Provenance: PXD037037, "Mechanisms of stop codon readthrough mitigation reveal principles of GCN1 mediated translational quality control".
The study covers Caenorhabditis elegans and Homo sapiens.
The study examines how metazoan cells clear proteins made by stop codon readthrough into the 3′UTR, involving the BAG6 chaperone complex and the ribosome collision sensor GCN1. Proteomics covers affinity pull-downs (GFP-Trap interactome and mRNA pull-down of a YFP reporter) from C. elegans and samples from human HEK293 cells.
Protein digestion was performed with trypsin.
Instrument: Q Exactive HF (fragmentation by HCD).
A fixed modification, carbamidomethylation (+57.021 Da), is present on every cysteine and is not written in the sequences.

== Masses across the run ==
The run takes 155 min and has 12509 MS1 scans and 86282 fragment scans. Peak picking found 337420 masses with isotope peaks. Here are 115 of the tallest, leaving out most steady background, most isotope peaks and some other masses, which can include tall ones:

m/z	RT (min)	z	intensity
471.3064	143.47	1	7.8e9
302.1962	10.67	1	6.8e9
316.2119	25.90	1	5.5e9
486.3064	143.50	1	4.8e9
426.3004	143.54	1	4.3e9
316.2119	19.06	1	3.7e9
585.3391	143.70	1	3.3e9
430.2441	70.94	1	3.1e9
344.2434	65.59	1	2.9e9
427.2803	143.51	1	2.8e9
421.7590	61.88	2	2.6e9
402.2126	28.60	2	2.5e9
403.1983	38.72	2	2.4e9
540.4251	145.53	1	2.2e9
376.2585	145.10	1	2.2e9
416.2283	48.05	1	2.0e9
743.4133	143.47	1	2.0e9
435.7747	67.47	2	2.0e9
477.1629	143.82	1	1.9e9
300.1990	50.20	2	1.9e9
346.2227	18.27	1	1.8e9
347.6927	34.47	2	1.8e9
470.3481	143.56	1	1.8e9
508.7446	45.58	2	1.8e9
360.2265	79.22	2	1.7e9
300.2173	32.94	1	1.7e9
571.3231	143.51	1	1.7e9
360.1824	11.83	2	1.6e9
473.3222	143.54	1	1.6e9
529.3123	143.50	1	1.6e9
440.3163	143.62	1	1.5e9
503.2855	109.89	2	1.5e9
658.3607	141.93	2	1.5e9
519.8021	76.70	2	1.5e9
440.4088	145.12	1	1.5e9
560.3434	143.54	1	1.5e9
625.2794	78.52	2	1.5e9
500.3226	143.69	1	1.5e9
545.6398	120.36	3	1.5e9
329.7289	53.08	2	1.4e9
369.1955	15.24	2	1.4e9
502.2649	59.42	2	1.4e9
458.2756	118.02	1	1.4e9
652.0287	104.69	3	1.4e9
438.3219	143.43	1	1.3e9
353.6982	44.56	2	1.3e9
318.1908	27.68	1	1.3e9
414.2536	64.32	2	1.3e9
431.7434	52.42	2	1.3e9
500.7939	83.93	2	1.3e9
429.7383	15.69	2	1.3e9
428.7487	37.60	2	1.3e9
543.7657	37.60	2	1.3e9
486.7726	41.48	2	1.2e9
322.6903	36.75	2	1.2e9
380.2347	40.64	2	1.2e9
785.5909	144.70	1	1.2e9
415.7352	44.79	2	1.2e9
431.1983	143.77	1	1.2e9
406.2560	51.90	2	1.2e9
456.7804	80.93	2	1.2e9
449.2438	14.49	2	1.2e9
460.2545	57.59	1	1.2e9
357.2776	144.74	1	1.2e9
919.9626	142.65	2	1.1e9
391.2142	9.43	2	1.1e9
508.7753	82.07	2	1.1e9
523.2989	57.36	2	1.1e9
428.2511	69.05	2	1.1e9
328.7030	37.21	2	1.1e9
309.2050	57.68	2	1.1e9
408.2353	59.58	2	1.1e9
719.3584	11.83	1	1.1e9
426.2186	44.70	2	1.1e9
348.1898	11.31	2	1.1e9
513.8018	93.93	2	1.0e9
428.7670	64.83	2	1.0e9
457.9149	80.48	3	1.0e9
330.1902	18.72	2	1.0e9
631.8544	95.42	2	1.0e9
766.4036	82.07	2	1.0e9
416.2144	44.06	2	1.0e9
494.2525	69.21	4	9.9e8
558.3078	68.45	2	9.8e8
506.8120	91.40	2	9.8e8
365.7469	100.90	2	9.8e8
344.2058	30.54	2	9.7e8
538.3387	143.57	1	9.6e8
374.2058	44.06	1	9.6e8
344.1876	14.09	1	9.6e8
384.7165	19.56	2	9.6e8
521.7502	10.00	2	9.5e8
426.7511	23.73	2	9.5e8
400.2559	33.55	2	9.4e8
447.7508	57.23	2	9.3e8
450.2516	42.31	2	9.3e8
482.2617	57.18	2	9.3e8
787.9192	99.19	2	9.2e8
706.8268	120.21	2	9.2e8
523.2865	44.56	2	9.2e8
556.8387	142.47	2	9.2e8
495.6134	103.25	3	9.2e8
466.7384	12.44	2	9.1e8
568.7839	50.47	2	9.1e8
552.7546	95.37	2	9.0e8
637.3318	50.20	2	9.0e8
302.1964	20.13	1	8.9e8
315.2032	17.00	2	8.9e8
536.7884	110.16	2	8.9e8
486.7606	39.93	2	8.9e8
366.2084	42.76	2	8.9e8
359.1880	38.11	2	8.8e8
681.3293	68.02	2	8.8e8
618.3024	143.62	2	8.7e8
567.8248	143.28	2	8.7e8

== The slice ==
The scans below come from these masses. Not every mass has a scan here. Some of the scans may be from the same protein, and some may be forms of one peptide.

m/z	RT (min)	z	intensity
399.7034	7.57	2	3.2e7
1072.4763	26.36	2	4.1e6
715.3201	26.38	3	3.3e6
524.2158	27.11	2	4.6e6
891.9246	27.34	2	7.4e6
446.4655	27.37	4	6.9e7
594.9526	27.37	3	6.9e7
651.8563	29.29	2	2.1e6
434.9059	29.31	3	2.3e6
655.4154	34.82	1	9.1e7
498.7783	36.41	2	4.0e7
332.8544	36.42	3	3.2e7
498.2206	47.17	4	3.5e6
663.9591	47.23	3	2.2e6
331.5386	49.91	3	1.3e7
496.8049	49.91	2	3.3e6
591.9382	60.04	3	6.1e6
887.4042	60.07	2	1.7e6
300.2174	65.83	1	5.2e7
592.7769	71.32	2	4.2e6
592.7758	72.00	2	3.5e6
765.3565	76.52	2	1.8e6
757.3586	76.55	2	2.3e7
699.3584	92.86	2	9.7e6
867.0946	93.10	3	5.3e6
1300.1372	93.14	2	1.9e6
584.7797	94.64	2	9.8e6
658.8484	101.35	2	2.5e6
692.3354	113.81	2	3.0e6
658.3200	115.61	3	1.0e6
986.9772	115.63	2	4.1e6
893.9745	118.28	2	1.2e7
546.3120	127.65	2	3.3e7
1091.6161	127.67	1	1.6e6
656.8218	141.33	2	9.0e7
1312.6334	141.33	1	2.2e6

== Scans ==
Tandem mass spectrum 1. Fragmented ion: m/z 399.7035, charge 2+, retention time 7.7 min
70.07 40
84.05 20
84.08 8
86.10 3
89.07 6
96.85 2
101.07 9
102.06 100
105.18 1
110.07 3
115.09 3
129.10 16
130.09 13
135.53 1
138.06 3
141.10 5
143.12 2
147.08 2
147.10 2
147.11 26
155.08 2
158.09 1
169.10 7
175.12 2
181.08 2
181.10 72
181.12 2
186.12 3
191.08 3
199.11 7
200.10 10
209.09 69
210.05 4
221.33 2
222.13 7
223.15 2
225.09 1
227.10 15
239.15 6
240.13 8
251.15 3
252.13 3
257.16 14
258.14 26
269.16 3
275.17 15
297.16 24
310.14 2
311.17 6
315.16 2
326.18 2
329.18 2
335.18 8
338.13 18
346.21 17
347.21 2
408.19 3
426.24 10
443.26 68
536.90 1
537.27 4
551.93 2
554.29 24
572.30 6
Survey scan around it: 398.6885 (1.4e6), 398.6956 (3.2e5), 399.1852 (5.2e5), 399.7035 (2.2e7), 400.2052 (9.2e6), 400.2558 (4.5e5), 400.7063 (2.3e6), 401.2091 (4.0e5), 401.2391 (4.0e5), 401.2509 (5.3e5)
Interpreted peaks:
y1 +K 147.11
y2 +Q 275.17
y3 +A 346.21
y4 +P 443.26
y4++ 222.13
y5 +E 572.30
y6++ +P 335.18
b2 +EP 227.10
y1-H2O 129.10
y1-NH3 130.09
y2-H2O 257.16
y2-NH3 258.14
y3-NH3 329.18
y4-NH3 426.24
y5-H2O 554.29
y6-H2O++ 326.18
b2-H2O 209.09
b3-H2O 338.13
a1 102.06
a2 199.11
int PA-CO 141.10
int PA 169.10
int AQ 200.10
int PAQ 297.16
immonium P 70.07
immonium E-H2O 84.05
immonium K-NH3 84.08
immonium Q 101.07
Suggested sequence: EPEPAQK
P(correct): 98%
Source protein: Pyr_redox_2 domain-containing protein (wah-1, Q9U229)

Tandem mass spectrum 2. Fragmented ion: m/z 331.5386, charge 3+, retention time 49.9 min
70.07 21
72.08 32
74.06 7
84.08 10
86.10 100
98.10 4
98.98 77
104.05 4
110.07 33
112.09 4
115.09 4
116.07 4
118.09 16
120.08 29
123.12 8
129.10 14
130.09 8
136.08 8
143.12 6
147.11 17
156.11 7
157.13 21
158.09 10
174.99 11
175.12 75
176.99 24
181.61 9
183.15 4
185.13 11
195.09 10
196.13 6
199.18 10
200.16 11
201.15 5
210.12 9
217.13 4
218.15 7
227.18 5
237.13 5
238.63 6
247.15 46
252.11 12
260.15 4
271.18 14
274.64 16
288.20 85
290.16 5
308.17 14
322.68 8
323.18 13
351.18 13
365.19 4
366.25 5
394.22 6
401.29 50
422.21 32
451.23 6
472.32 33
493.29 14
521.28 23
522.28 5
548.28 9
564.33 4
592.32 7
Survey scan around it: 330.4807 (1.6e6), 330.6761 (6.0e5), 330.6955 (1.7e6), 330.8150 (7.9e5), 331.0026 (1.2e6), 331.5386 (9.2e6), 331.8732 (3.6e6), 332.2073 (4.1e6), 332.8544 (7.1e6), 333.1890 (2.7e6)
Interpreted peaks:
y1 +R 175.12
y2 +L 288.20
y3 +L 401.29
y3++ 201.15
y4 +A 472.32
b3 +AVH 308.17
b4 +G 365.19
b5 +G 422.21
b6 +V 521.28
b7 +A 592.32
y1-NH3 158.09
y2-NH3 271.18
b3-H2O 290.16
a2 143.12
a5 394.22
int AL-CO 157.13
int AL 185.13
int HG 195.09
int LL-CO 199.18
int LL 227.18
int VH 237.13
int HGG 252.11
int VHGG 351.18
immonium V 72.08
immonium L/I 86.10
immonium H 110.07
immonium R-NH3 112.09
Suggested sequence: AVHGGVALLR
P(correct): 99%
Source protein: Pyr_redox_2 domain-containing protein (wah-1, Q9U229)

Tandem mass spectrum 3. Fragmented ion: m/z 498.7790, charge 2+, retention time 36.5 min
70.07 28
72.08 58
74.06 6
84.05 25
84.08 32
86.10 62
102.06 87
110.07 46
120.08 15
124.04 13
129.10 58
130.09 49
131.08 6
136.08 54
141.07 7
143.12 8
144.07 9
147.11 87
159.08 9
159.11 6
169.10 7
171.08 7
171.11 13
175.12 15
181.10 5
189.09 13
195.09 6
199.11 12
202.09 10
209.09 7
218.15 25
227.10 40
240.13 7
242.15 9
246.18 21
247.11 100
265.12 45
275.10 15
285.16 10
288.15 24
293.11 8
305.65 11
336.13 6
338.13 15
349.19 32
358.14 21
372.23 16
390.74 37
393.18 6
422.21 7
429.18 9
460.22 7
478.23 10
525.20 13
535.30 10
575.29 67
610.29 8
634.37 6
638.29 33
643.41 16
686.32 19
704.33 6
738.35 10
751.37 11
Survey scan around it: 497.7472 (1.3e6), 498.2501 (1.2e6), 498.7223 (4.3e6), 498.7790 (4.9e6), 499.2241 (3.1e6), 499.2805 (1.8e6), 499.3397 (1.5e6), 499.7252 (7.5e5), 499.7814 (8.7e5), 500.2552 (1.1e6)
Interpreted peaks:
y1 +K 147.11
y2 +V 246.18
y6 643.41
y7++ +H 390.74
b5 525.20
b6 +L 638.29
b7 +L 751.37
y1-H2O 129.10
y1-NH3 130.09
b3-H2O 336.13
a2 189.09
a6 610.29
int GNL 285.16
int HGNL 422.21
immonium V 72.08
immonium T 74.06
immonium K-NH3 84.08
immonium L/I 86.10
immonium H 110.07
Suggested sequence: DTHGNLLVK
P(correct): 99%
Source protein: EGF-like domain-containing protein C02B10.3 (C02B10.3, O44443)
Another precursor seems to contribute: EYEPEMAK (2+, m/z 498.72): y2 218.15, b2 293.11, y3 349.19, y4 478.23, y5 575.29, y6 704.33

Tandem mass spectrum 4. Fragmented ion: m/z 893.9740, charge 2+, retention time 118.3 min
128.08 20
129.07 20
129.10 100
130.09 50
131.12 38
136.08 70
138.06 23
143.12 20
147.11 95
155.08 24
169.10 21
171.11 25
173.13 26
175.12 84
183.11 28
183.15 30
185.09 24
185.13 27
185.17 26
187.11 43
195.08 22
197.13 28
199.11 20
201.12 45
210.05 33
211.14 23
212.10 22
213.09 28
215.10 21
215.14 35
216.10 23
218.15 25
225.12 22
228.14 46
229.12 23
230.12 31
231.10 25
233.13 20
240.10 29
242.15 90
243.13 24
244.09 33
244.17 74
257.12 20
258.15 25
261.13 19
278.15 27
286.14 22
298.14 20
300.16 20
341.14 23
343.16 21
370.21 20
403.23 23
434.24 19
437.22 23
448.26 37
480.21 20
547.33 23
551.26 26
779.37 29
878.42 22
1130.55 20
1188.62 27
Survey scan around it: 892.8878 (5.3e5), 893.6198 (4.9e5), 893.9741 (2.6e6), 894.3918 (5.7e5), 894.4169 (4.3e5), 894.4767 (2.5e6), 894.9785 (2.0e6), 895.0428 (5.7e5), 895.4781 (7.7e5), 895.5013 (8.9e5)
Interpreted peaks:
y1 +K 147.11
y2 +M 278.15
y4 +GI 448.26
y5 +V 547.33
y11 1188.62
b2 +LQ 242.15
b3 +Q 370.21
y1-H2O 129.10
y1-NH3 130.09
y2-NH3 261.13
b2-NH3 225.12
int QVD 343.16
Suggested sequence: LQQTQAQVDEVVGIMK
P(correct): 90%
Source protein: Synaptobrevin-1 (snb-1, O02495)

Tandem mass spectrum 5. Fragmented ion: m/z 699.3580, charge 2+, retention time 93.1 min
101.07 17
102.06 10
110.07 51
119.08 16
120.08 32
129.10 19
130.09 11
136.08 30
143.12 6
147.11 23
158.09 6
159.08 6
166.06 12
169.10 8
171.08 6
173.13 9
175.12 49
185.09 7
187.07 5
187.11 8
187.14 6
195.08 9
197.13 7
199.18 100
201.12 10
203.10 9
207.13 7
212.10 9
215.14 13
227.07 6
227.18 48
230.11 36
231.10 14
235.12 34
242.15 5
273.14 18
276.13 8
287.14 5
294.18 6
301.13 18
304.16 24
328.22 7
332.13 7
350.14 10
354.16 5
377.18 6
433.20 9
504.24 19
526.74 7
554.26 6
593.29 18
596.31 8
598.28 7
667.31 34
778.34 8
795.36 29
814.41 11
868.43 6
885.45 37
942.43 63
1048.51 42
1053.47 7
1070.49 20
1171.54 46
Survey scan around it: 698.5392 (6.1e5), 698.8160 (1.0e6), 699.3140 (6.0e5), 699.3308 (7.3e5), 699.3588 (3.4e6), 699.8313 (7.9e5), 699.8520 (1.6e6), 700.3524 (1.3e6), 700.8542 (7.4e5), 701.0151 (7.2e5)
Interpreted peaks:
y1 +R 175.12
y2 +E 304.16
y3 +E 433.20
y4 +A 504.24
y5 +Y 667.31
y6 +Q 795.36
y7 +F 942.43
y8 +Q 1070.49
y9 +T 1171.54
b2 +LL 227.18
b3 +T 328.22
y1-NH3 158.09
y2-NH3 287.14
y6-NH3 778.34
y8-NH3 1053.47
y8-H2O++ 526.74
a2 199.18
int LT-CO 187.14
int LT-H2O 197.13
int TQ-H2O 212.10
int LT 215.14
int TQ 230.11
int QF 276.13
int TQF 377.18
immonium Q 101.07
immonium E 102.06
immonium F 120.08
immonium Y 136.08
Suggested sequence: LLTQFQYAEER
P(correct): 99%
Source protein: Histidine--tRNA ligase (hars-1, P34183)

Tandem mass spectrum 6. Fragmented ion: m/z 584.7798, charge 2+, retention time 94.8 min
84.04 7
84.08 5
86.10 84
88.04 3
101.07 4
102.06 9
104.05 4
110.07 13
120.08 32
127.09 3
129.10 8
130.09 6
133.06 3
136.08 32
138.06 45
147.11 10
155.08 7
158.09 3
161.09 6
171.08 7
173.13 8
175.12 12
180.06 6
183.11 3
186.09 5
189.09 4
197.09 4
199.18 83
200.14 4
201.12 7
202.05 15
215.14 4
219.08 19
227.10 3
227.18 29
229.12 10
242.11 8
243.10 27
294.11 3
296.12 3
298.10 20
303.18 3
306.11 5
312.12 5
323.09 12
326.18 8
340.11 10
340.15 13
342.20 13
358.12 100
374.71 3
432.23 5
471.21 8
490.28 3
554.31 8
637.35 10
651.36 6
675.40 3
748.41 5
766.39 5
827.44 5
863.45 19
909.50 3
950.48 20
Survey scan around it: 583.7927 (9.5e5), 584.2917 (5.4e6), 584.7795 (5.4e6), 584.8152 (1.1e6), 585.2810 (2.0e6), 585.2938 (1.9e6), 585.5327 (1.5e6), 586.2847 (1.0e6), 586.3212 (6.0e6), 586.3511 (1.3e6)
Interpreted peaks:
y1 +R 175.12
y4 +AML 490.28
y5 +F 637.35
y6 +E 766.39
y7 +P 863.45
y7++ 432.23
y8 +S 950.48
b2 +AM(+15.99) 219.08
b3 +S 306.11
y1-NH3 158.09
b2-CH4SO 155.08
b3-CH4SO 242.11
immonium E-H2O 84.04
immonium L/I 86.10
immonium E 102.06
immonium M 104.05
immonium F 120.08
Suggested sequence: AM(+15.99)SPEFAMLR
P(correct): 99%
Source protein: Membrane magnesium transporter (emc-5, E1B6R8)

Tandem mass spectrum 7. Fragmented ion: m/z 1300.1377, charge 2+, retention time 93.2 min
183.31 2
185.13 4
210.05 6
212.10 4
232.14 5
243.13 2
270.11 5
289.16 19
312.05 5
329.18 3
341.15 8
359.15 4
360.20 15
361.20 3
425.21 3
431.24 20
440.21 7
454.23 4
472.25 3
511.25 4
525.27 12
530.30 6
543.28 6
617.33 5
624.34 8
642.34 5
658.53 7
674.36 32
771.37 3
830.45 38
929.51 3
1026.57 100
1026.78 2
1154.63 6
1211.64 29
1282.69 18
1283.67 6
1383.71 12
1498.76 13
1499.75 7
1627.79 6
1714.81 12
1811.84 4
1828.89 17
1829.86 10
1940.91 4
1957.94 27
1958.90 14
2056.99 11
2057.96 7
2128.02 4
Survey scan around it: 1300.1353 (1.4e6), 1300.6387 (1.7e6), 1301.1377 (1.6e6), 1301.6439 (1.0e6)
Interpreted peaks:
y2 +GR 232.14
y3 +G 289.16
y4 +A 360.20
y5 +A 431.24
y6 +V 530.30
y7 +S 617.33
y8 +G 674.36
y10 +GV 830.45
y11 +V 929.51
y12 +P 1026.57
y13 +Q 1154.63
y14 +G 1211.64
y15 +A 1282.69
y16 +T 1383.71
y17 +D 1498.76
y18 +E 1627.79
y19 +S 1714.81
y20 +N 1828.89
y21 +E 1957.94
y22 +V 2056.99
y23 +A 2128.02
b2 +AL 185.13
b5 +EGT 472.25
b6 +A 543.28
b7 +V 642.34
y20-NH3 1811.84
y21-NH3 1940.91
b5-H2O 454.23
b6-H2O 525.27
b7-H2O 624.34
int LE 243.13
int GTAV 329.18
int EGTA 359.15
Suggested sequence: ALEGTAVENSEDTAGQPVGVGSVAAGGR
P(correct): 99%
Source protein: Histidine--tRNA ligase (hars-1, P34183)

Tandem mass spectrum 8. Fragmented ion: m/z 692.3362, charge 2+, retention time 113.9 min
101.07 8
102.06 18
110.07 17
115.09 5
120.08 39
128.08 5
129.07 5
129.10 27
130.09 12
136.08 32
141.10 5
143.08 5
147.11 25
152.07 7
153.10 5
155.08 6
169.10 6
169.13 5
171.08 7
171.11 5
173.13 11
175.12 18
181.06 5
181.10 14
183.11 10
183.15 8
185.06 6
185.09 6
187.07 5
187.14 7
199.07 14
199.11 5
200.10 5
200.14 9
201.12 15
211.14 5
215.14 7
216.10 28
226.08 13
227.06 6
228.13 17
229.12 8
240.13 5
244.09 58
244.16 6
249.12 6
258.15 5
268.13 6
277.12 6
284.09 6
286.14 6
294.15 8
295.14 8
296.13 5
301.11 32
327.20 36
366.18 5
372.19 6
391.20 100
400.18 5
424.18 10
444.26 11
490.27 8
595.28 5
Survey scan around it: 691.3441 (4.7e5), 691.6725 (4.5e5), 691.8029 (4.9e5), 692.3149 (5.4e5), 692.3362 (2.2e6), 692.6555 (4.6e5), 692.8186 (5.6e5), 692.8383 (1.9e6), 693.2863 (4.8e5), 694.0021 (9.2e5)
Interpreted peaks:
y1 +K 147.11
y2 +M(+15.99) 294.15
y3 +P 391.20
y4 +V 490.27
b2 +NE 244.09
b3 +G 301.11
b4 +V 400.18
y1-H2O 129.10
y1-NH3 130.09
y2-NH3 277.12
y3-CH4SO 327.20
b2-H2O 226.08
b2-NH3 227.06
b3-NH3 284.09
a2 216.10
a4 372.19
int AV 171.11
int EG 187.07
int VE-CO 201.12
int VE 229.12
int EGV-H2O 268.13
int EGV 286.14
int FF 295.14
int FFA 366.18
int EFF 424.18
immonium E 102.06
immonium F 120.08
Suggested sequence: NEGVEFFAVPM(+15.99)K
P(correct): 99%
Source protein: Phosphatidylglycerophosphatase and protein-tyrosine phosphatase 1 (CELE_F28C6.8, I2HA91)

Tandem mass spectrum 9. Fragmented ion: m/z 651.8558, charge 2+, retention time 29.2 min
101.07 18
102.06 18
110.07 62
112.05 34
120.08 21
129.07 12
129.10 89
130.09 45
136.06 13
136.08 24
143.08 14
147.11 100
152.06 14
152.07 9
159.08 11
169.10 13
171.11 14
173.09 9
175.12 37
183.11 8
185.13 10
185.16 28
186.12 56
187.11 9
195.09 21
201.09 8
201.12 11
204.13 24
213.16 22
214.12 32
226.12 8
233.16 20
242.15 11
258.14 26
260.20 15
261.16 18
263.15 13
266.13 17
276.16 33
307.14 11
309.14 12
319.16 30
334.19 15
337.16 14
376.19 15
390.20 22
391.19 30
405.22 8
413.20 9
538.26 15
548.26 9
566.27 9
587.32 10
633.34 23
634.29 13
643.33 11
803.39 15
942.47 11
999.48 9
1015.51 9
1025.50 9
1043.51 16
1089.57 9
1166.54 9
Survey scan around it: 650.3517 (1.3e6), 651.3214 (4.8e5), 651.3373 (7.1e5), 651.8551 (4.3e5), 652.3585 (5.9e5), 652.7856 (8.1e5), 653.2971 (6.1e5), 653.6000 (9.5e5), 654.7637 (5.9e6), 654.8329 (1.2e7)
Interpreted peaks:
y1 +K 147.11
y2 +I 260.20
b2 +NV 214.12
b8 942.47
b9 +T 1043.51
y1-H2O 129.10
y1-NH3 130.09
b9-H2O 1025.50
a2 186.12
a9 1015.51
immonium Q 101.07
immonium E 102.06
Suggested sequence: NVVTRDEQTIK
P(correct): 90%
Source protein: Histidine--tRNA ligase (hars-1, P34183)

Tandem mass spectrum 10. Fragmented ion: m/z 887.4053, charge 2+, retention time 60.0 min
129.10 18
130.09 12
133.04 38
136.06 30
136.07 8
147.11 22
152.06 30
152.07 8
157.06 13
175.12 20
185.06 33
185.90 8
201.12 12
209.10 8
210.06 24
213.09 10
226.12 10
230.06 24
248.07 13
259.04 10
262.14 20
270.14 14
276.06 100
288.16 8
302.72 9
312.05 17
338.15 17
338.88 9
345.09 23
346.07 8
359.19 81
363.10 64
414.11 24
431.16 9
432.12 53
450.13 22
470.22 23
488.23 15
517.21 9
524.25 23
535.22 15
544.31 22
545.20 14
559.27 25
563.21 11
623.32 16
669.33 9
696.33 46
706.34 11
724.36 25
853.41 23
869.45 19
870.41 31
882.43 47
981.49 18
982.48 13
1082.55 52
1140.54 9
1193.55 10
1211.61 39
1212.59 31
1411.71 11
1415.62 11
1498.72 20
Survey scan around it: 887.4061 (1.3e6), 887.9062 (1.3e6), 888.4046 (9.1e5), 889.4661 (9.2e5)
Interpreted peaks:
y1 +K 147.11
y2 +D 262.14
y3 +P 359.19
y4 +E 488.23
y5 +A 559.27
y6 +H 696.33
y8 +SV 882.43
y9 +V 981.49
y10 +T 1082.55
y11 +E 1211.61
y13 +SL 1411.71
y14 +S 1498.72
b2 +CD 276.06
b3 +S 363.10
b4 +S 450.13
b5 +L 563.21
b13 1415.62
y1-H2O 129.10
y1-NH3 130.09
y4-H2O 470.22
b3-H2O 345.09
b4-H2O 432.12
b5-H2O 545.20
a1 133.04
a2 248.07
int SL 201.12
int HA 209.10
int PD 213.09
int SSL-H2O 270.14
int SSL 288.16
int HAE 338.15
Suggested sequence: CDSSLETVSVHAEPDK
P(correct): 99%
Source protein: Pyr_redox_2 domain-containing protein (wah-1, Q9U229)

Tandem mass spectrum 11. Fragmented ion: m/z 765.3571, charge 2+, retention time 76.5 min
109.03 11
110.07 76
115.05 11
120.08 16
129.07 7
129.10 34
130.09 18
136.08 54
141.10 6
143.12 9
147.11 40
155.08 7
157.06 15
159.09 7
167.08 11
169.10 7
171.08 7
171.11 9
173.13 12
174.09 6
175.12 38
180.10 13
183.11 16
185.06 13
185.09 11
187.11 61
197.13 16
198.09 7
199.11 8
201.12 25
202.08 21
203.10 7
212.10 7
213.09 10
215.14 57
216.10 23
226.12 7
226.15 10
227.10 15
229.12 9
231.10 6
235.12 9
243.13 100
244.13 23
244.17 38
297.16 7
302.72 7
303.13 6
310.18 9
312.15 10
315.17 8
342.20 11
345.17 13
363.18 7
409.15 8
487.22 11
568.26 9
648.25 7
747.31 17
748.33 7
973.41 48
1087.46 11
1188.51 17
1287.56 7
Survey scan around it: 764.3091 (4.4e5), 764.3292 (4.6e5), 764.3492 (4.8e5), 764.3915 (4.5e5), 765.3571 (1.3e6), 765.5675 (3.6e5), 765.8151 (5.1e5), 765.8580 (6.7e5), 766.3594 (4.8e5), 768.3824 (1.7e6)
Interpreted peaks:
y1 +K 147.11
y2 +Y 310.18
y4 +EE 568.26
y7 +P(+15.99)EY 973.41
y7++ 487.22
y8 +N 1087.46
y9 +T 1188.51
y10 +V 1287.56
b2 +LE 243.13
b3 +V 342.20
y1-H2O 129.10
y1-NH3 130.09
a2 215.14
int VTN-H2O 297.16
int VTN 315.17
immonium Y 136.08
Suggested sequence: LEVTNP(+15.99)EYEEYK
P(correct): 50%
Source protein: EGF-like domain-containing protein C02B10.3 (C02B10.3, O44443), if the peptide is right

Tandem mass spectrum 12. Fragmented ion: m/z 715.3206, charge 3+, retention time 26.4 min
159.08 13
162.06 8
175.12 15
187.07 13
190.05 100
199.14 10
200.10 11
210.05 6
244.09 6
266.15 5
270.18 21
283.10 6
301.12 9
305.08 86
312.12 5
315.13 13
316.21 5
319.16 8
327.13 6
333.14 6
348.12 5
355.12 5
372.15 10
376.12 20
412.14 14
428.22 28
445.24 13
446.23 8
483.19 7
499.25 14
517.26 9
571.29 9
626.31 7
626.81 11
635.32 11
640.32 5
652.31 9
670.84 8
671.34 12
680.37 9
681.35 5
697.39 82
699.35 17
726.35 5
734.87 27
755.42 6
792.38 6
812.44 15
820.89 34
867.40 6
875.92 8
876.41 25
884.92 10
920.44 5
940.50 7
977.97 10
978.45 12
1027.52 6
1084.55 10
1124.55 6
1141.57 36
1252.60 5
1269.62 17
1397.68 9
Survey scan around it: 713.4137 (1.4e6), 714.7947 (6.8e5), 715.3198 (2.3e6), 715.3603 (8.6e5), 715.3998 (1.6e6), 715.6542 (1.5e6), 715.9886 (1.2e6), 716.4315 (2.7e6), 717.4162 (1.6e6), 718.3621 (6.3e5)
Interpreted peaks:
y4 445.24
y7 +GPR 755.42
y8 +G 812.44
y9 +Q 940.50
y10 +S 1027.52
y11 +G 1084.55
y12 +G 1141.57
y12++ 571.29
y13 +Q 1269.62
y13++ 635.32
y14++ +A 670.84
y15 +G 1397.68
y15++ 699.35
y16++ +A 734.87
y17++ +D 792.38
y18++ +G 820.89
y19++ +Q 884.92
y20++ +A 920.44
y21++ +D 977.97
b1 +(+42.01)-M(+15.99) 190.05
b2 +D 305.08
b3 +A 376.12
y4-NH3 428.22
y12-NH3 1124.55
y13-NH3 1252.60
y13-H2O++ 626.31
y13-NH3++ 626.81
y16-NH3++ 726.35
y19-H2O++ 875.92
y19-NH3++ 876.41
b3-CH4SO 312.12
a1 162.06
a3 348.12
int DA-CO 159.08
int DA 187.07
int AQ 200.10
int GDA 244.09
int QGD 301.12
int DAQ 315.13
int DAQG 372.15
y14++ M+1 671.34
Suggested sequence: (+42.01)-M(+15.99)DAQGDAGAQGGSQGGPRPSNK
P(correct): 99%
Source protein: Synaptobrevin-1 (snb-1, O02495)

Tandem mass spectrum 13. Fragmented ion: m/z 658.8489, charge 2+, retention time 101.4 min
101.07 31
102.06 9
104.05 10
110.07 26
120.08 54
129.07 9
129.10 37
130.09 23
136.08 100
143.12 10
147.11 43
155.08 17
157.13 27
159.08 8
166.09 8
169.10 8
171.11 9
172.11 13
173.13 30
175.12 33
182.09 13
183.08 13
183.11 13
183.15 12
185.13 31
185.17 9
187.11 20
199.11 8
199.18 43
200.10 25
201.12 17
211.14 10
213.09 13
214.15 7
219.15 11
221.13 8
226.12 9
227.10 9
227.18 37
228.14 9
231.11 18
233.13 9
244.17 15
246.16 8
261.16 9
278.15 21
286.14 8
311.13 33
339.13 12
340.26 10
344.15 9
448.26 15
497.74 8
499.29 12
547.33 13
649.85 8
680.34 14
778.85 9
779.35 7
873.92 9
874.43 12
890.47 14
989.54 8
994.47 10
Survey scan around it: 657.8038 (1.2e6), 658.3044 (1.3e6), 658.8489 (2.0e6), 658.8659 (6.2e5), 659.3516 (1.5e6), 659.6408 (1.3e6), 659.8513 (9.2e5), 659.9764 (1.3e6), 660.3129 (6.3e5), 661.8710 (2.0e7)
Against scan 4, this peptide measures about 470.25 Da lighter. The peaks in common include scan 4's y1, y2, y4 and y5.
Interpreted peaks:
y1 +K 147.11
y2 +M 278.15
y4 +GI 448.26
y5 +V 547.33
y8 +DEV 890.47
y9 +V 989.54
b2 +QA 200.10
y1-H2O 129.10
y1-NH3 130.09
b2-H2O 182.09
b2-NH3 183.08
b3-NH3 311.13
a1 101.07
a2 172.11
precursor-H2O++ 649.85
int VDE 344.15
immonium E 102.06
immonium M 104.05
Suggested sequence: QAQVDEVVGIMK
P(correct): 99%
Source protein: Synaptobrevin-1 (snb-1, O02495)

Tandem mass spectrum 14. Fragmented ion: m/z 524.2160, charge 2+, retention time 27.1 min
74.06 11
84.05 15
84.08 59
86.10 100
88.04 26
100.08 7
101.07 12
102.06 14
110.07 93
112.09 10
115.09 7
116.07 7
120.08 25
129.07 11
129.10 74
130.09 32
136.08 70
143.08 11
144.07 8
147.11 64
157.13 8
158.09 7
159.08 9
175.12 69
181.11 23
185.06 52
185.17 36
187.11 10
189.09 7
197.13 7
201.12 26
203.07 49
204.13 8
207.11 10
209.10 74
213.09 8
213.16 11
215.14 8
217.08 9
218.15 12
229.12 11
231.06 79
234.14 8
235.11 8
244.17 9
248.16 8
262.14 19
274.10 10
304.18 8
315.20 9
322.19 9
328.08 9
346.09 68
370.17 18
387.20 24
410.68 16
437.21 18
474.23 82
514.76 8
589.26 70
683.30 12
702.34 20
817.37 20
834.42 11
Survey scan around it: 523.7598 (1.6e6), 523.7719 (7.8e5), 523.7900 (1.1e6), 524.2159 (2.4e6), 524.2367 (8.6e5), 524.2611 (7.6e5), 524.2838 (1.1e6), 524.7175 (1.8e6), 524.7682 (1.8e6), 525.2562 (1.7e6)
Interpreted peaks: nothing assigned
Suggested sequence: unknown

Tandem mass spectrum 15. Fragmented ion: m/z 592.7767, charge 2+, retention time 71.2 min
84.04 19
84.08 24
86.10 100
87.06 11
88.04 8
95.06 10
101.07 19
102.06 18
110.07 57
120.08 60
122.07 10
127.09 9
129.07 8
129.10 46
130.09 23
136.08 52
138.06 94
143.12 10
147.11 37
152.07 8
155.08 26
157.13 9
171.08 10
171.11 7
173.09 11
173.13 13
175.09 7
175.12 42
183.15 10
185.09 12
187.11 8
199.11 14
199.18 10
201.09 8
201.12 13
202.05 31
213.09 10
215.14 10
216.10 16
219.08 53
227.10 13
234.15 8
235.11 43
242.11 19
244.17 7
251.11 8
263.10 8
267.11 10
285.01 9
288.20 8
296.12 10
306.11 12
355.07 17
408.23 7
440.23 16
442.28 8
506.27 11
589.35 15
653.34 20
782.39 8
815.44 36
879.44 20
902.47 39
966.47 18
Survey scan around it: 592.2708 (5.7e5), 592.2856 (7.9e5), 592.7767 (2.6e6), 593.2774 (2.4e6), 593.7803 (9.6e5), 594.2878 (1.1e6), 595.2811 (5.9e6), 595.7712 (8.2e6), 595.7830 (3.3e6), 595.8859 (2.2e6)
Compared with scan 6, the neutral mass is about 15.99 Da heavier. Shared peaks include that scan's b2, b3 and y1. Moved by the same mass, divided by the ion's charge: scan 6's y4 to 506.27, y5 to 653.34, y6 to 782.39, y7 to 879.44, y7++ to 440.23.
Interpreted peaks:
y1 +R 175.12
y2 +L 288.20
y4 +AM(+15.99) 506.27
y5 +F 653.34
y6 +E 782.39
y7 +P 879.44
y7++ 440.23
y8 +S 966.47
b2 +AM(+15.99) 219.08
b3 +S 306.11
y4-CH4SO 442.28
y5-CH4SO 589.35
y7-CH4SO 815.44
y7-CH4SO++ 408.23
y8-CH4SO 902.47
b2-CH4SO 155.08
b3-CH4SO 242.11
immonium E-H2O 84.04
immonium L/I 86.10
immonium E 102.06
immonium F 120.08
Suggested sequence: AM(+15.99)SPEFAM(+15.99)LR
P(correct): 99%
Source protein: Membrane magnesium transporter (emc-5, E1B6R8)

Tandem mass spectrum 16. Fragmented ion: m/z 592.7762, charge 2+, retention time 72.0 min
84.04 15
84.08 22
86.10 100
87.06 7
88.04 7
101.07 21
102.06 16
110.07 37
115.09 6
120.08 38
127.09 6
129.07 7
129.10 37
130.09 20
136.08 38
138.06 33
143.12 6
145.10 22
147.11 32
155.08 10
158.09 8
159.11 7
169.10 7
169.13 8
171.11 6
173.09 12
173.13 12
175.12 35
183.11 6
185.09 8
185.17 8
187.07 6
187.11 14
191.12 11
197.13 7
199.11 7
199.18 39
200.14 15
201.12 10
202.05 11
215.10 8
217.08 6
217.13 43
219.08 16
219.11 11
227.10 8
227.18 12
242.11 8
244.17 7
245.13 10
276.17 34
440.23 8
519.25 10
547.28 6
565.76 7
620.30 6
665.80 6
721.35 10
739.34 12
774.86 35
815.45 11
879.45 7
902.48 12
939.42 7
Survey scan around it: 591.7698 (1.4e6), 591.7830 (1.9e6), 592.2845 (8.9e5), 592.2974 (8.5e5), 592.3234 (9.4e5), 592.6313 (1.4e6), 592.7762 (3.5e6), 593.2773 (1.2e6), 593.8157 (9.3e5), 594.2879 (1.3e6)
Same precursor as scan 15. Shared peaks include that scan's b2, y1, y7 and y7++.
Interpreted peaks:
y1 +R 175.12
y7 879.45
y7++ 440.23
b2 +AM(+15.99) 219.08
y1-NH3 158.09
y7-CH4SO 815.45
y8-CH4SO 902.48
b2-CH4SO 155.08
b3-CH4SO 242.11
immonium E-H2O 84.04
immonium L/I 86.10
immonium E 102.06
immonium F 120.08
Suggested sequence: AM(+15.99)SPEFAM(+15.99)LR
P(correct): 90%
Source protein: Membrane magnesium transporter (emc-5, E1B6R8)

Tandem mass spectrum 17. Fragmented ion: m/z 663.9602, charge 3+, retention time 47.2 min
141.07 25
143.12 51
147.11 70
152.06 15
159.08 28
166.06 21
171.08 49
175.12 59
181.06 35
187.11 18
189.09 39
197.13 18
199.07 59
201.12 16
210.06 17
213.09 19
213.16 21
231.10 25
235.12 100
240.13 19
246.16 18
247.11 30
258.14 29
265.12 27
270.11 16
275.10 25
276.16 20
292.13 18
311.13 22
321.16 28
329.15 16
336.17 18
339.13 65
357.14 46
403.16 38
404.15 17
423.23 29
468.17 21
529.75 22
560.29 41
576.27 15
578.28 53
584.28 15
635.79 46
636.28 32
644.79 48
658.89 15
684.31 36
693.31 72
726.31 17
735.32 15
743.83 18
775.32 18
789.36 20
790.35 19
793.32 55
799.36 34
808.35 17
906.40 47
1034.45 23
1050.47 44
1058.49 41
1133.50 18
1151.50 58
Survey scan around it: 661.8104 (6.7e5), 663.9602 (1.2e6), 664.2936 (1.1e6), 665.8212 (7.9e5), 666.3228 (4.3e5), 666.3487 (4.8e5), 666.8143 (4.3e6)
Interpreted peaks:
y1 +K 147.11
y2 +E 276.16
y3 +F 423.23
y4 +H 560.29
y6 +ND 789.36
y9 +GGF 1050.47
y10 +T 1151.50
y10++ 576.27
y11++ +H 644.79
y12++ +P 693.31
y13++ +T 743.83
y14++ +E 808.35
y2-H2O 258.14
y10-H2O 1133.50
y11-H2O++ 635.79
y11-NH3++ 636.28
y12-H2O++ 684.31
y13-NH3++ 735.32
y14-H2O++ 799.36
b2-H2O 199.07
b4-H2O 357.14
b15-H2O++ 775.32
a2 189.09
int GT-H2O 141.07
int GT 159.08
int TE-H2O 213.09
int TE 231.10
int PH 235.12
int TPH 336.17
Suggested sequence: ESGTETPHTGGFNDHFEK
P(correct): 99%
Source protein: Probable methionine-R-sulfoxide reductase B (F44E2.6, P34436)

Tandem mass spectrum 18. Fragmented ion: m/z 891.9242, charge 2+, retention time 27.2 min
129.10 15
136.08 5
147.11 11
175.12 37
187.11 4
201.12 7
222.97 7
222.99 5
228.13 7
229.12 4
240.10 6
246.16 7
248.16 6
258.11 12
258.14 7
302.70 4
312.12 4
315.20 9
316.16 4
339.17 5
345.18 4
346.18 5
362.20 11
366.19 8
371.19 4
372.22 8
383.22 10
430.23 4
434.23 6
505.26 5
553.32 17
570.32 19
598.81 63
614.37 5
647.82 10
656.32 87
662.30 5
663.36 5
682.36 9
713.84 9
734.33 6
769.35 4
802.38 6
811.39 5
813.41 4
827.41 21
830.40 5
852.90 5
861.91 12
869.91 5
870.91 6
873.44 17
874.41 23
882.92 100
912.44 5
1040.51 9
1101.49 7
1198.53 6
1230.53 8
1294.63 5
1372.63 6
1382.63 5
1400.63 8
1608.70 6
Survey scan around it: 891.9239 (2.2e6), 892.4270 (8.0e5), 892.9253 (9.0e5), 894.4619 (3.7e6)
Interpreted peaks:
y1 +R 175.12
y2 +A 246.16
y3 +H 383.22
y5 +AV 553.32
y6 +E 682.36
y8 +TE 912.44
y9 +Q 1040.51
y10++ +R 598.81
y11++ +D 656.32
y12++ +D 713.84
y14++ +QV 827.41
b2 +EQ 258.11
b9 1101.49
b10 +E 1230.53
b12 +AV 1400.63
b13++ +H 769.35
y3-NH3 366.19
y11-NH3 1294.63
y11-NH3++ 647.82
b2-H2O 240.10
b3-H2O 339.17
b12-H2O 1382.63
a12 1372.63
precursor-H2O++ 882.92
int QV 228.13
Suggested sequence: EQVDDRQTEEAVHAR
P(correct): 99%
Source protein: Pyr_redox_2 domain-containing protein (wah-1, Q9U229)

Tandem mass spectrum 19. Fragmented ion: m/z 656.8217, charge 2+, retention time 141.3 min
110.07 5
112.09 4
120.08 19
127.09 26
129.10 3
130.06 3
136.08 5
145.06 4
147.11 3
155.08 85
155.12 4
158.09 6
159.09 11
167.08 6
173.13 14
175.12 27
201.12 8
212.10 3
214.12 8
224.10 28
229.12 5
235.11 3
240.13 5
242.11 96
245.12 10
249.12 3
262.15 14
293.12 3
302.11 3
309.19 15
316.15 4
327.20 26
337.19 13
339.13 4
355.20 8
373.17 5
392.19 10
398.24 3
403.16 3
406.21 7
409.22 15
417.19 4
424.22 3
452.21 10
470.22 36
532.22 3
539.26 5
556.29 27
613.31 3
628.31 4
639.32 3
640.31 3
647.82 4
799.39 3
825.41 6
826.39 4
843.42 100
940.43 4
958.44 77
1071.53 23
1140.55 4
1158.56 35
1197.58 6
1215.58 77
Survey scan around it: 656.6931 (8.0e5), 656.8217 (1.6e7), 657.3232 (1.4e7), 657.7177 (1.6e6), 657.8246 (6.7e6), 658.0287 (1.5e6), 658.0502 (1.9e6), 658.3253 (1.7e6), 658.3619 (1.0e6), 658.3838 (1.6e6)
Interpreted peaks:
y1 +R 175.12
y2 +S 262.15
y3 +F 409.22
y4 +F 556.29
y6 +WT 843.42
y7 +D 958.44
y8 +L 1071.53
y9 +S 1158.56
y10 +G 1215.58
b2 +PG 155.08
b3 +S 242.11
b4 +L 355.20
b5 +D 470.22
y1-NH3 158.09
y2-NH3 245.12
y3-NH3 392.19
y4-NH3 539.26
y5-H2O 639.32
y5-NH3 640.31
y6-H2O 825.41
y6-NH3 826.39
y7-H2O 940.43
y9-H2O 1140.55
y10-H2O 1197.58
b3-H2O 224.10
b4-H2O 337.19
b5-H2O 452.21
a2 127.09
a3 214.12
a4 327.20
precursor-H2O++ 647.82
int GS 145.06
int SL-CO 173.13
int SL 201.12
int LD 229.12
int FS 235.11
int TF 249.12
int DW 302.11
int SLD 316.15
int GSLD 373.17
int DWT 403.16
immonium R-NH3 112.09
immonium F 120.08
immonium W 159.09
Suggested sequence: PGSLDWTFFSR
P(correct): 99%
Source protein: Pyr_redox_2 domain-containing protein (wah-1, Q9U229)

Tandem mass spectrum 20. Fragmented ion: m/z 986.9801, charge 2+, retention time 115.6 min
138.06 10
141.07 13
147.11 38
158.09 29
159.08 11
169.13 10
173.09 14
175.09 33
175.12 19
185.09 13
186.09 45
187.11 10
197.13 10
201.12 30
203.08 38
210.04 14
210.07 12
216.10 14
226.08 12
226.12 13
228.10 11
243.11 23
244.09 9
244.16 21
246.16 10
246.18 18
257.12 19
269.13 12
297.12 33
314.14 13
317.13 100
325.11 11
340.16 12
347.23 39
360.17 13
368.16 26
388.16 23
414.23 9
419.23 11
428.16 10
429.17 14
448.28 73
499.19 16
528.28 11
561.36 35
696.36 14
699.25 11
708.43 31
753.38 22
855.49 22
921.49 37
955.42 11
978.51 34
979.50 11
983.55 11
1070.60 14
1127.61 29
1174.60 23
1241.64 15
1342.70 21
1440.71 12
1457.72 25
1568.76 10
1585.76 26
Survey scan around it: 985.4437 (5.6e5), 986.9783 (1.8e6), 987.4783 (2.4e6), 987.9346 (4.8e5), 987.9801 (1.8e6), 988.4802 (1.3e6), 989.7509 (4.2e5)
Interpreted peaks:
y1 +K 147.11
y2 +V 246.18
y3 +T 347.23
y4 +T 448.28
y5 +I 561.36
y6 +F 708.43
y7 +F 855.49
y8 +Q 983.55
y9 +S 1070.60
y10 +G 1127.61
y11 +N 1241.64
y12 +T 1342.70
y13 +D 1457.72
y15 +GA 1585.76
b2 +MA 203.08
b3 +N 317.13
b4 +A 388.16
y13-NH3 1440.71
y15-NH3 1568.76
b5-NH3 428.16
b6-NH3 499.19
a2 175.09
a4 360.17
int AN-CO 158.09
int AN 186.09
int TV 201.12
int TN 216.10
int NAG 243.11
int GAD 244.09
int ANA 257.12
int ANAG 314.14
Suggested sequence: MANAGADTNGSQFFITTVK
P(correct): 99%
Source protein: Peptidyl-prolyl cis-trans isomerase 5 (cyn-5, P52013)

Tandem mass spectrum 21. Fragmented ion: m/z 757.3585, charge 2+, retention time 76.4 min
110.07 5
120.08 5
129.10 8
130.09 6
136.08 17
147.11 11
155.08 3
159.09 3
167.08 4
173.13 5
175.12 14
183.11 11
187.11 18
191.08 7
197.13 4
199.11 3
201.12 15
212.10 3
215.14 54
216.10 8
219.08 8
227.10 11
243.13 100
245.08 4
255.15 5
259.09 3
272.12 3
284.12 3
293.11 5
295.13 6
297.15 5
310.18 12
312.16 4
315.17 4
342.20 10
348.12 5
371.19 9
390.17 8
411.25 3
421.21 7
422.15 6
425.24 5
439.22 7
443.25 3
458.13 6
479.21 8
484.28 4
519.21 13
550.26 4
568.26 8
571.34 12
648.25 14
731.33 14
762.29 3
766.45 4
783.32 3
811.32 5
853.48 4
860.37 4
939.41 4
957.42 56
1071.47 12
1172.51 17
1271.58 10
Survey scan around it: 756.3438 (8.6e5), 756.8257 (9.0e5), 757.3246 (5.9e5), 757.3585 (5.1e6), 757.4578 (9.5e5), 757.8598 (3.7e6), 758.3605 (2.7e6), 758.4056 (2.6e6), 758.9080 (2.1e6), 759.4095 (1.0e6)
Interpreted peaks:
y1 +K 147.11
y2 +Y 310.18
y3 +E 439.22
y4 +E 568.26
y5 +Y 731.33
y6 +E 860.37
y7 +P 957.42
y7++ 479.21
y8 +N 1071.47
y9 +T 1172.51
y10 +V 1271.58
b2 +LE 243.13
b3 +V 342.20
b4 +T 443.25
y1-H2O 129.10
y1-NH3 130.09
y3-H2O 421.21
y4-H2O 550.26
y7-H2O 939.41
b4-H2O 425.24
a2 215.14
int VT-CO 173.13
int VT-H2O 183.11
int PE-CO 199.11
int VT 201.12
int NP 212.10
int TN 216.10
int PE 227.10
int EE 259.09
int EY 293.11
int VTN-H2O 297.15
int VTN 315.17
int PEY 390.17
int EYE 422.15
int PEYE 519.21
int PEYEE 648.25
int PEYEEY 811.32
immonium Y 136.08
Suggested sequence: LEVTNPEYEEYK
P(correct): 99%
Source protein: EGF-like domain-containing protein C02B10.3 (C02B10.3, O44443)

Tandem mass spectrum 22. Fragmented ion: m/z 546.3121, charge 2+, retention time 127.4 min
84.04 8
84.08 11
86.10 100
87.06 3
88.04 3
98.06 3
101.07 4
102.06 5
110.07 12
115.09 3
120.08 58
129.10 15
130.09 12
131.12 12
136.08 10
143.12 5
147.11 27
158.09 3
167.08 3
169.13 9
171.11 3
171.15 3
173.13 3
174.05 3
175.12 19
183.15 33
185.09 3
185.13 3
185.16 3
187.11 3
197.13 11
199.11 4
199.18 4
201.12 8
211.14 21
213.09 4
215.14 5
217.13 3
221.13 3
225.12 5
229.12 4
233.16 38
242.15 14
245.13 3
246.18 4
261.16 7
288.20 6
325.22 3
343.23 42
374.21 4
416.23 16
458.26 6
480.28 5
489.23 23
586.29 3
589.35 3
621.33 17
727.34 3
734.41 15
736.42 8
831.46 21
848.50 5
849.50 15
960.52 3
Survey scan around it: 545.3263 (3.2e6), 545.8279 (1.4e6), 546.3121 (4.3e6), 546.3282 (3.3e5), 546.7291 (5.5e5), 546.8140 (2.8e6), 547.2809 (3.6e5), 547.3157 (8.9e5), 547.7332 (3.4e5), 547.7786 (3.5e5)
Interpreted peaks:
y1 +K 147.11
y2 +V 246.18
y3 +P 343.23
y4 +D 458.26
y5 +Y 621.33
y6 +L 734.41
y7 +P 831.46
y7++ 416.23
b2 +LF 261.16
y1-H2O 129.10
y1-NH3 130.09
y3-H2O 325.22
y8-H2O 960.52
a2 233.16
int PV-CO 169.13
int PL-CO 183.15
int DP-CO 185.09
int PV 197.13
int PL 211.14
int DP 213.09
int FP-CO 217.13
int FP 245.13
int PLY 374.21
int PLYD 489.23
int PLYDP 586.29
immonium K-NH3 84.08
immonium L/I 86.10
immonium D 88.04
immonium F 120.08
immonium Y 136.08
Suggested sequence: LFPLYDPVK
P(correct): 99%
Source protein: Pyr_redox_2 domain-containing protein (wah-1, Q9U229)

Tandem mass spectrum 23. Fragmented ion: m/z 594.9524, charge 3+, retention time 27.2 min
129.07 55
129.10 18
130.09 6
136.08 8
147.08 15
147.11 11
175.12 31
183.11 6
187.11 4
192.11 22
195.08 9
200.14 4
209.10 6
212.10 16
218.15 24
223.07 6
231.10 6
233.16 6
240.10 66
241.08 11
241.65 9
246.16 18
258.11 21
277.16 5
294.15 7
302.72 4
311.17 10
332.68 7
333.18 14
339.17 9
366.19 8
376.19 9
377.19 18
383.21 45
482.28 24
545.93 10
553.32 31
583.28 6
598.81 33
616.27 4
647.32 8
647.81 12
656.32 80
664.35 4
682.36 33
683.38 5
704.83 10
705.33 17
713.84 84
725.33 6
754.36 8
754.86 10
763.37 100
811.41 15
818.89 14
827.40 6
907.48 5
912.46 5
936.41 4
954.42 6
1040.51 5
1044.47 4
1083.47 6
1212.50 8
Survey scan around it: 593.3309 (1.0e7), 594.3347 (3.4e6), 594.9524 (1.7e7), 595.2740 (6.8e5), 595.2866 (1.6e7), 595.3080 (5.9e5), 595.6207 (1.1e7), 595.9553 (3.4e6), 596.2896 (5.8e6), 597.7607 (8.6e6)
The same neutral mass as scan 18, at another charge and at about the same time. The peaks in common include scan 18's y5, y6, y8, y9, y10++, y11++, y12++ and y14++.
Interpreted peaks:
y1 +R 175.12
y2 +A 246.16
y3 +H 383.21
y3++ 192.11
y4 +V 482.28
y4++ 241.65
y5 +A 553.32
y5++ 277.16
y6 +E 682.36
y7 +E 811.41
y8 +T 912.46
y9 +Q 1040.51
y10++ +R 598.81
y11++ +D 656.32
y12++ +D 713.84
y13++ +V 763.37
y14++ +Q 827.40
b2 +EQ 258.11
y3-NH3 366.19
y6-H2O 664.35
y6-H2O++ 332.68
y11-H2O++ 647.32
y11-NH3++ 647.81
y12-H2O++ 704.83
y12-NH3++ 705.33
y13-H2O++ 754.36
y13-NH3++ 754.86
y14-NH3++ 818.89
b2-H2O 240.10
b2-NH3 241.08
b3-H2O 339.17
b6-H2O 725.33
b8-H2O 954.42
b9-H2O 1083.47
b10-H2O 1212.50
int HA 209.10
int TE 231.10
Suggested sequence: EQVDDRQTEEAVHAR
P(correct): 99%
Source protein: Pyr_redox_2 domain-containing protein (wah-1, Q9U229)

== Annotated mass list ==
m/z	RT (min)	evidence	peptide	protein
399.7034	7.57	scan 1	EPEPAQK	wah-1
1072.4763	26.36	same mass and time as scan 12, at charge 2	(+42.01)-M(+15.99)DAQGDAGAQGGSQGGPRPSNK	snb-1
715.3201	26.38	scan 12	(+42.01)-M(+15.99)DAQGDAGAQGGSQGGPRPSNK	snb-1
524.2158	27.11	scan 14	not assigned	-
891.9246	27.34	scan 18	EQVDDRQTEEAVHAR	wah-1
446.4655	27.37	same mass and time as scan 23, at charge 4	EQVDDRQTEEAVHAR	wah-1
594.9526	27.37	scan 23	EQVDDRQTEEAVHAR	wah-1
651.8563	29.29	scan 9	NVVTRDEQTIK	hars-1
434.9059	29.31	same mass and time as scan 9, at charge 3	NVVTRDEQTIK	hars-1
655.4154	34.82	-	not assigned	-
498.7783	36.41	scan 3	DTHGNLLVK	C02B10.3
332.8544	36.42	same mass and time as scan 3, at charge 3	DTHGNLLVK	C02B10.3
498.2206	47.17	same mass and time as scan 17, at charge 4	ESGTETPHTGGFNDHFEK	F44E2.6
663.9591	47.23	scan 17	ESGTETPHTGGFNDHFEK	F44E2.6
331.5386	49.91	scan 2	AVHGGVALLR	wah-1
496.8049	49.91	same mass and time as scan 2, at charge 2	AVHGGVALLR	wah-1
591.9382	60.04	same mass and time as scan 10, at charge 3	CDSSLETVSVHAEPDK	wah-1
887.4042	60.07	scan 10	CDSSLETVSVHAEPDK	wah-1
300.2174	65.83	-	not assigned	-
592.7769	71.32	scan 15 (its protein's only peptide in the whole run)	AM(+15.99)SPEFAM(+15.99)LR	emc-5 (rests on one peptide)
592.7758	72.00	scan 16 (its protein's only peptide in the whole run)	AM(+15.99)SPEFAM(+15.99)LR	emc-5 (rests on one peptide)
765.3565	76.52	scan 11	LEVTNP(+15.99)EYEEYK (only a guess)	C02B10.3, if the peptide is right
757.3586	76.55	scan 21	LEVTNPEYEEYK	C02B10.3
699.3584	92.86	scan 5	LLTQFQYAEER	hars-1
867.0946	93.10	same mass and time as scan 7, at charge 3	ALEGTAVENSEDTAGQPVGVGSVAAGGR	hars-1
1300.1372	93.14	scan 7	ALEGTAVENSEDTAGQPVGVGSVAAGGR	hars-1
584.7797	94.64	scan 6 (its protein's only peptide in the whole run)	AM(+15.99)SPEFAMLR	emc-5 (rests on one peptide)
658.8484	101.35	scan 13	QAQVDEVVGIMK	snb-1
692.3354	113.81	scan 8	NEGVEFFAVPM(+15.99)K	Phosphatidylglycerophosphatase and protein-tyrosine phosphatase 1 (I2HA91)
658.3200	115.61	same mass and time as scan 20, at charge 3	MANAGADTNGSQFFITTVK	cyn-5
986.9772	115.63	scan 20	MANAGADTNGSQFFITTVK	cyn-5
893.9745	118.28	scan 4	LQQTQAQVDEVVGIMK	snb-1
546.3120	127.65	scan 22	LFPLYDPVK	wah-1
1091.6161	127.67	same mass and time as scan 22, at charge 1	LFPLYDPVK	wah-1
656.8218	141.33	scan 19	PGSLDWTFFSR	wah-1
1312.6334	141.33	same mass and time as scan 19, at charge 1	PGSLDWTFFSR	wah-1

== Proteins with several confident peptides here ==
- Scans 1, 2, 10, 18, 19, 22 and 23: 6 peptides of Pyr_redox_2 domain-containing protein (wah-1, Q9U229). These scans cover residues 48-58, 149-155, 176-190, 328-337, 614-629 and 683-691 of its 700 residues.
- Scans 3 and 21: 2 peptides of EGF-like domain-containing protein C02B10.3 (C02B10.3, O44443). These scans cover residues 24-32 and 64-75 of its 247 residues. Scan 11 may belong here too.
- Scans 4, 12 and 13: 3 peptides of Synaptobrevin-1 (snb-1, O02495). These scans cover residues 1-22 and 24-39 of its 109 residues.
- Scans 5, 7 and 9: 3 peptides of Histidine--tRNA ligase (hars-1, P34183). These scans cover residues 355-382, 464-474 and 496-506 of its 521 residues.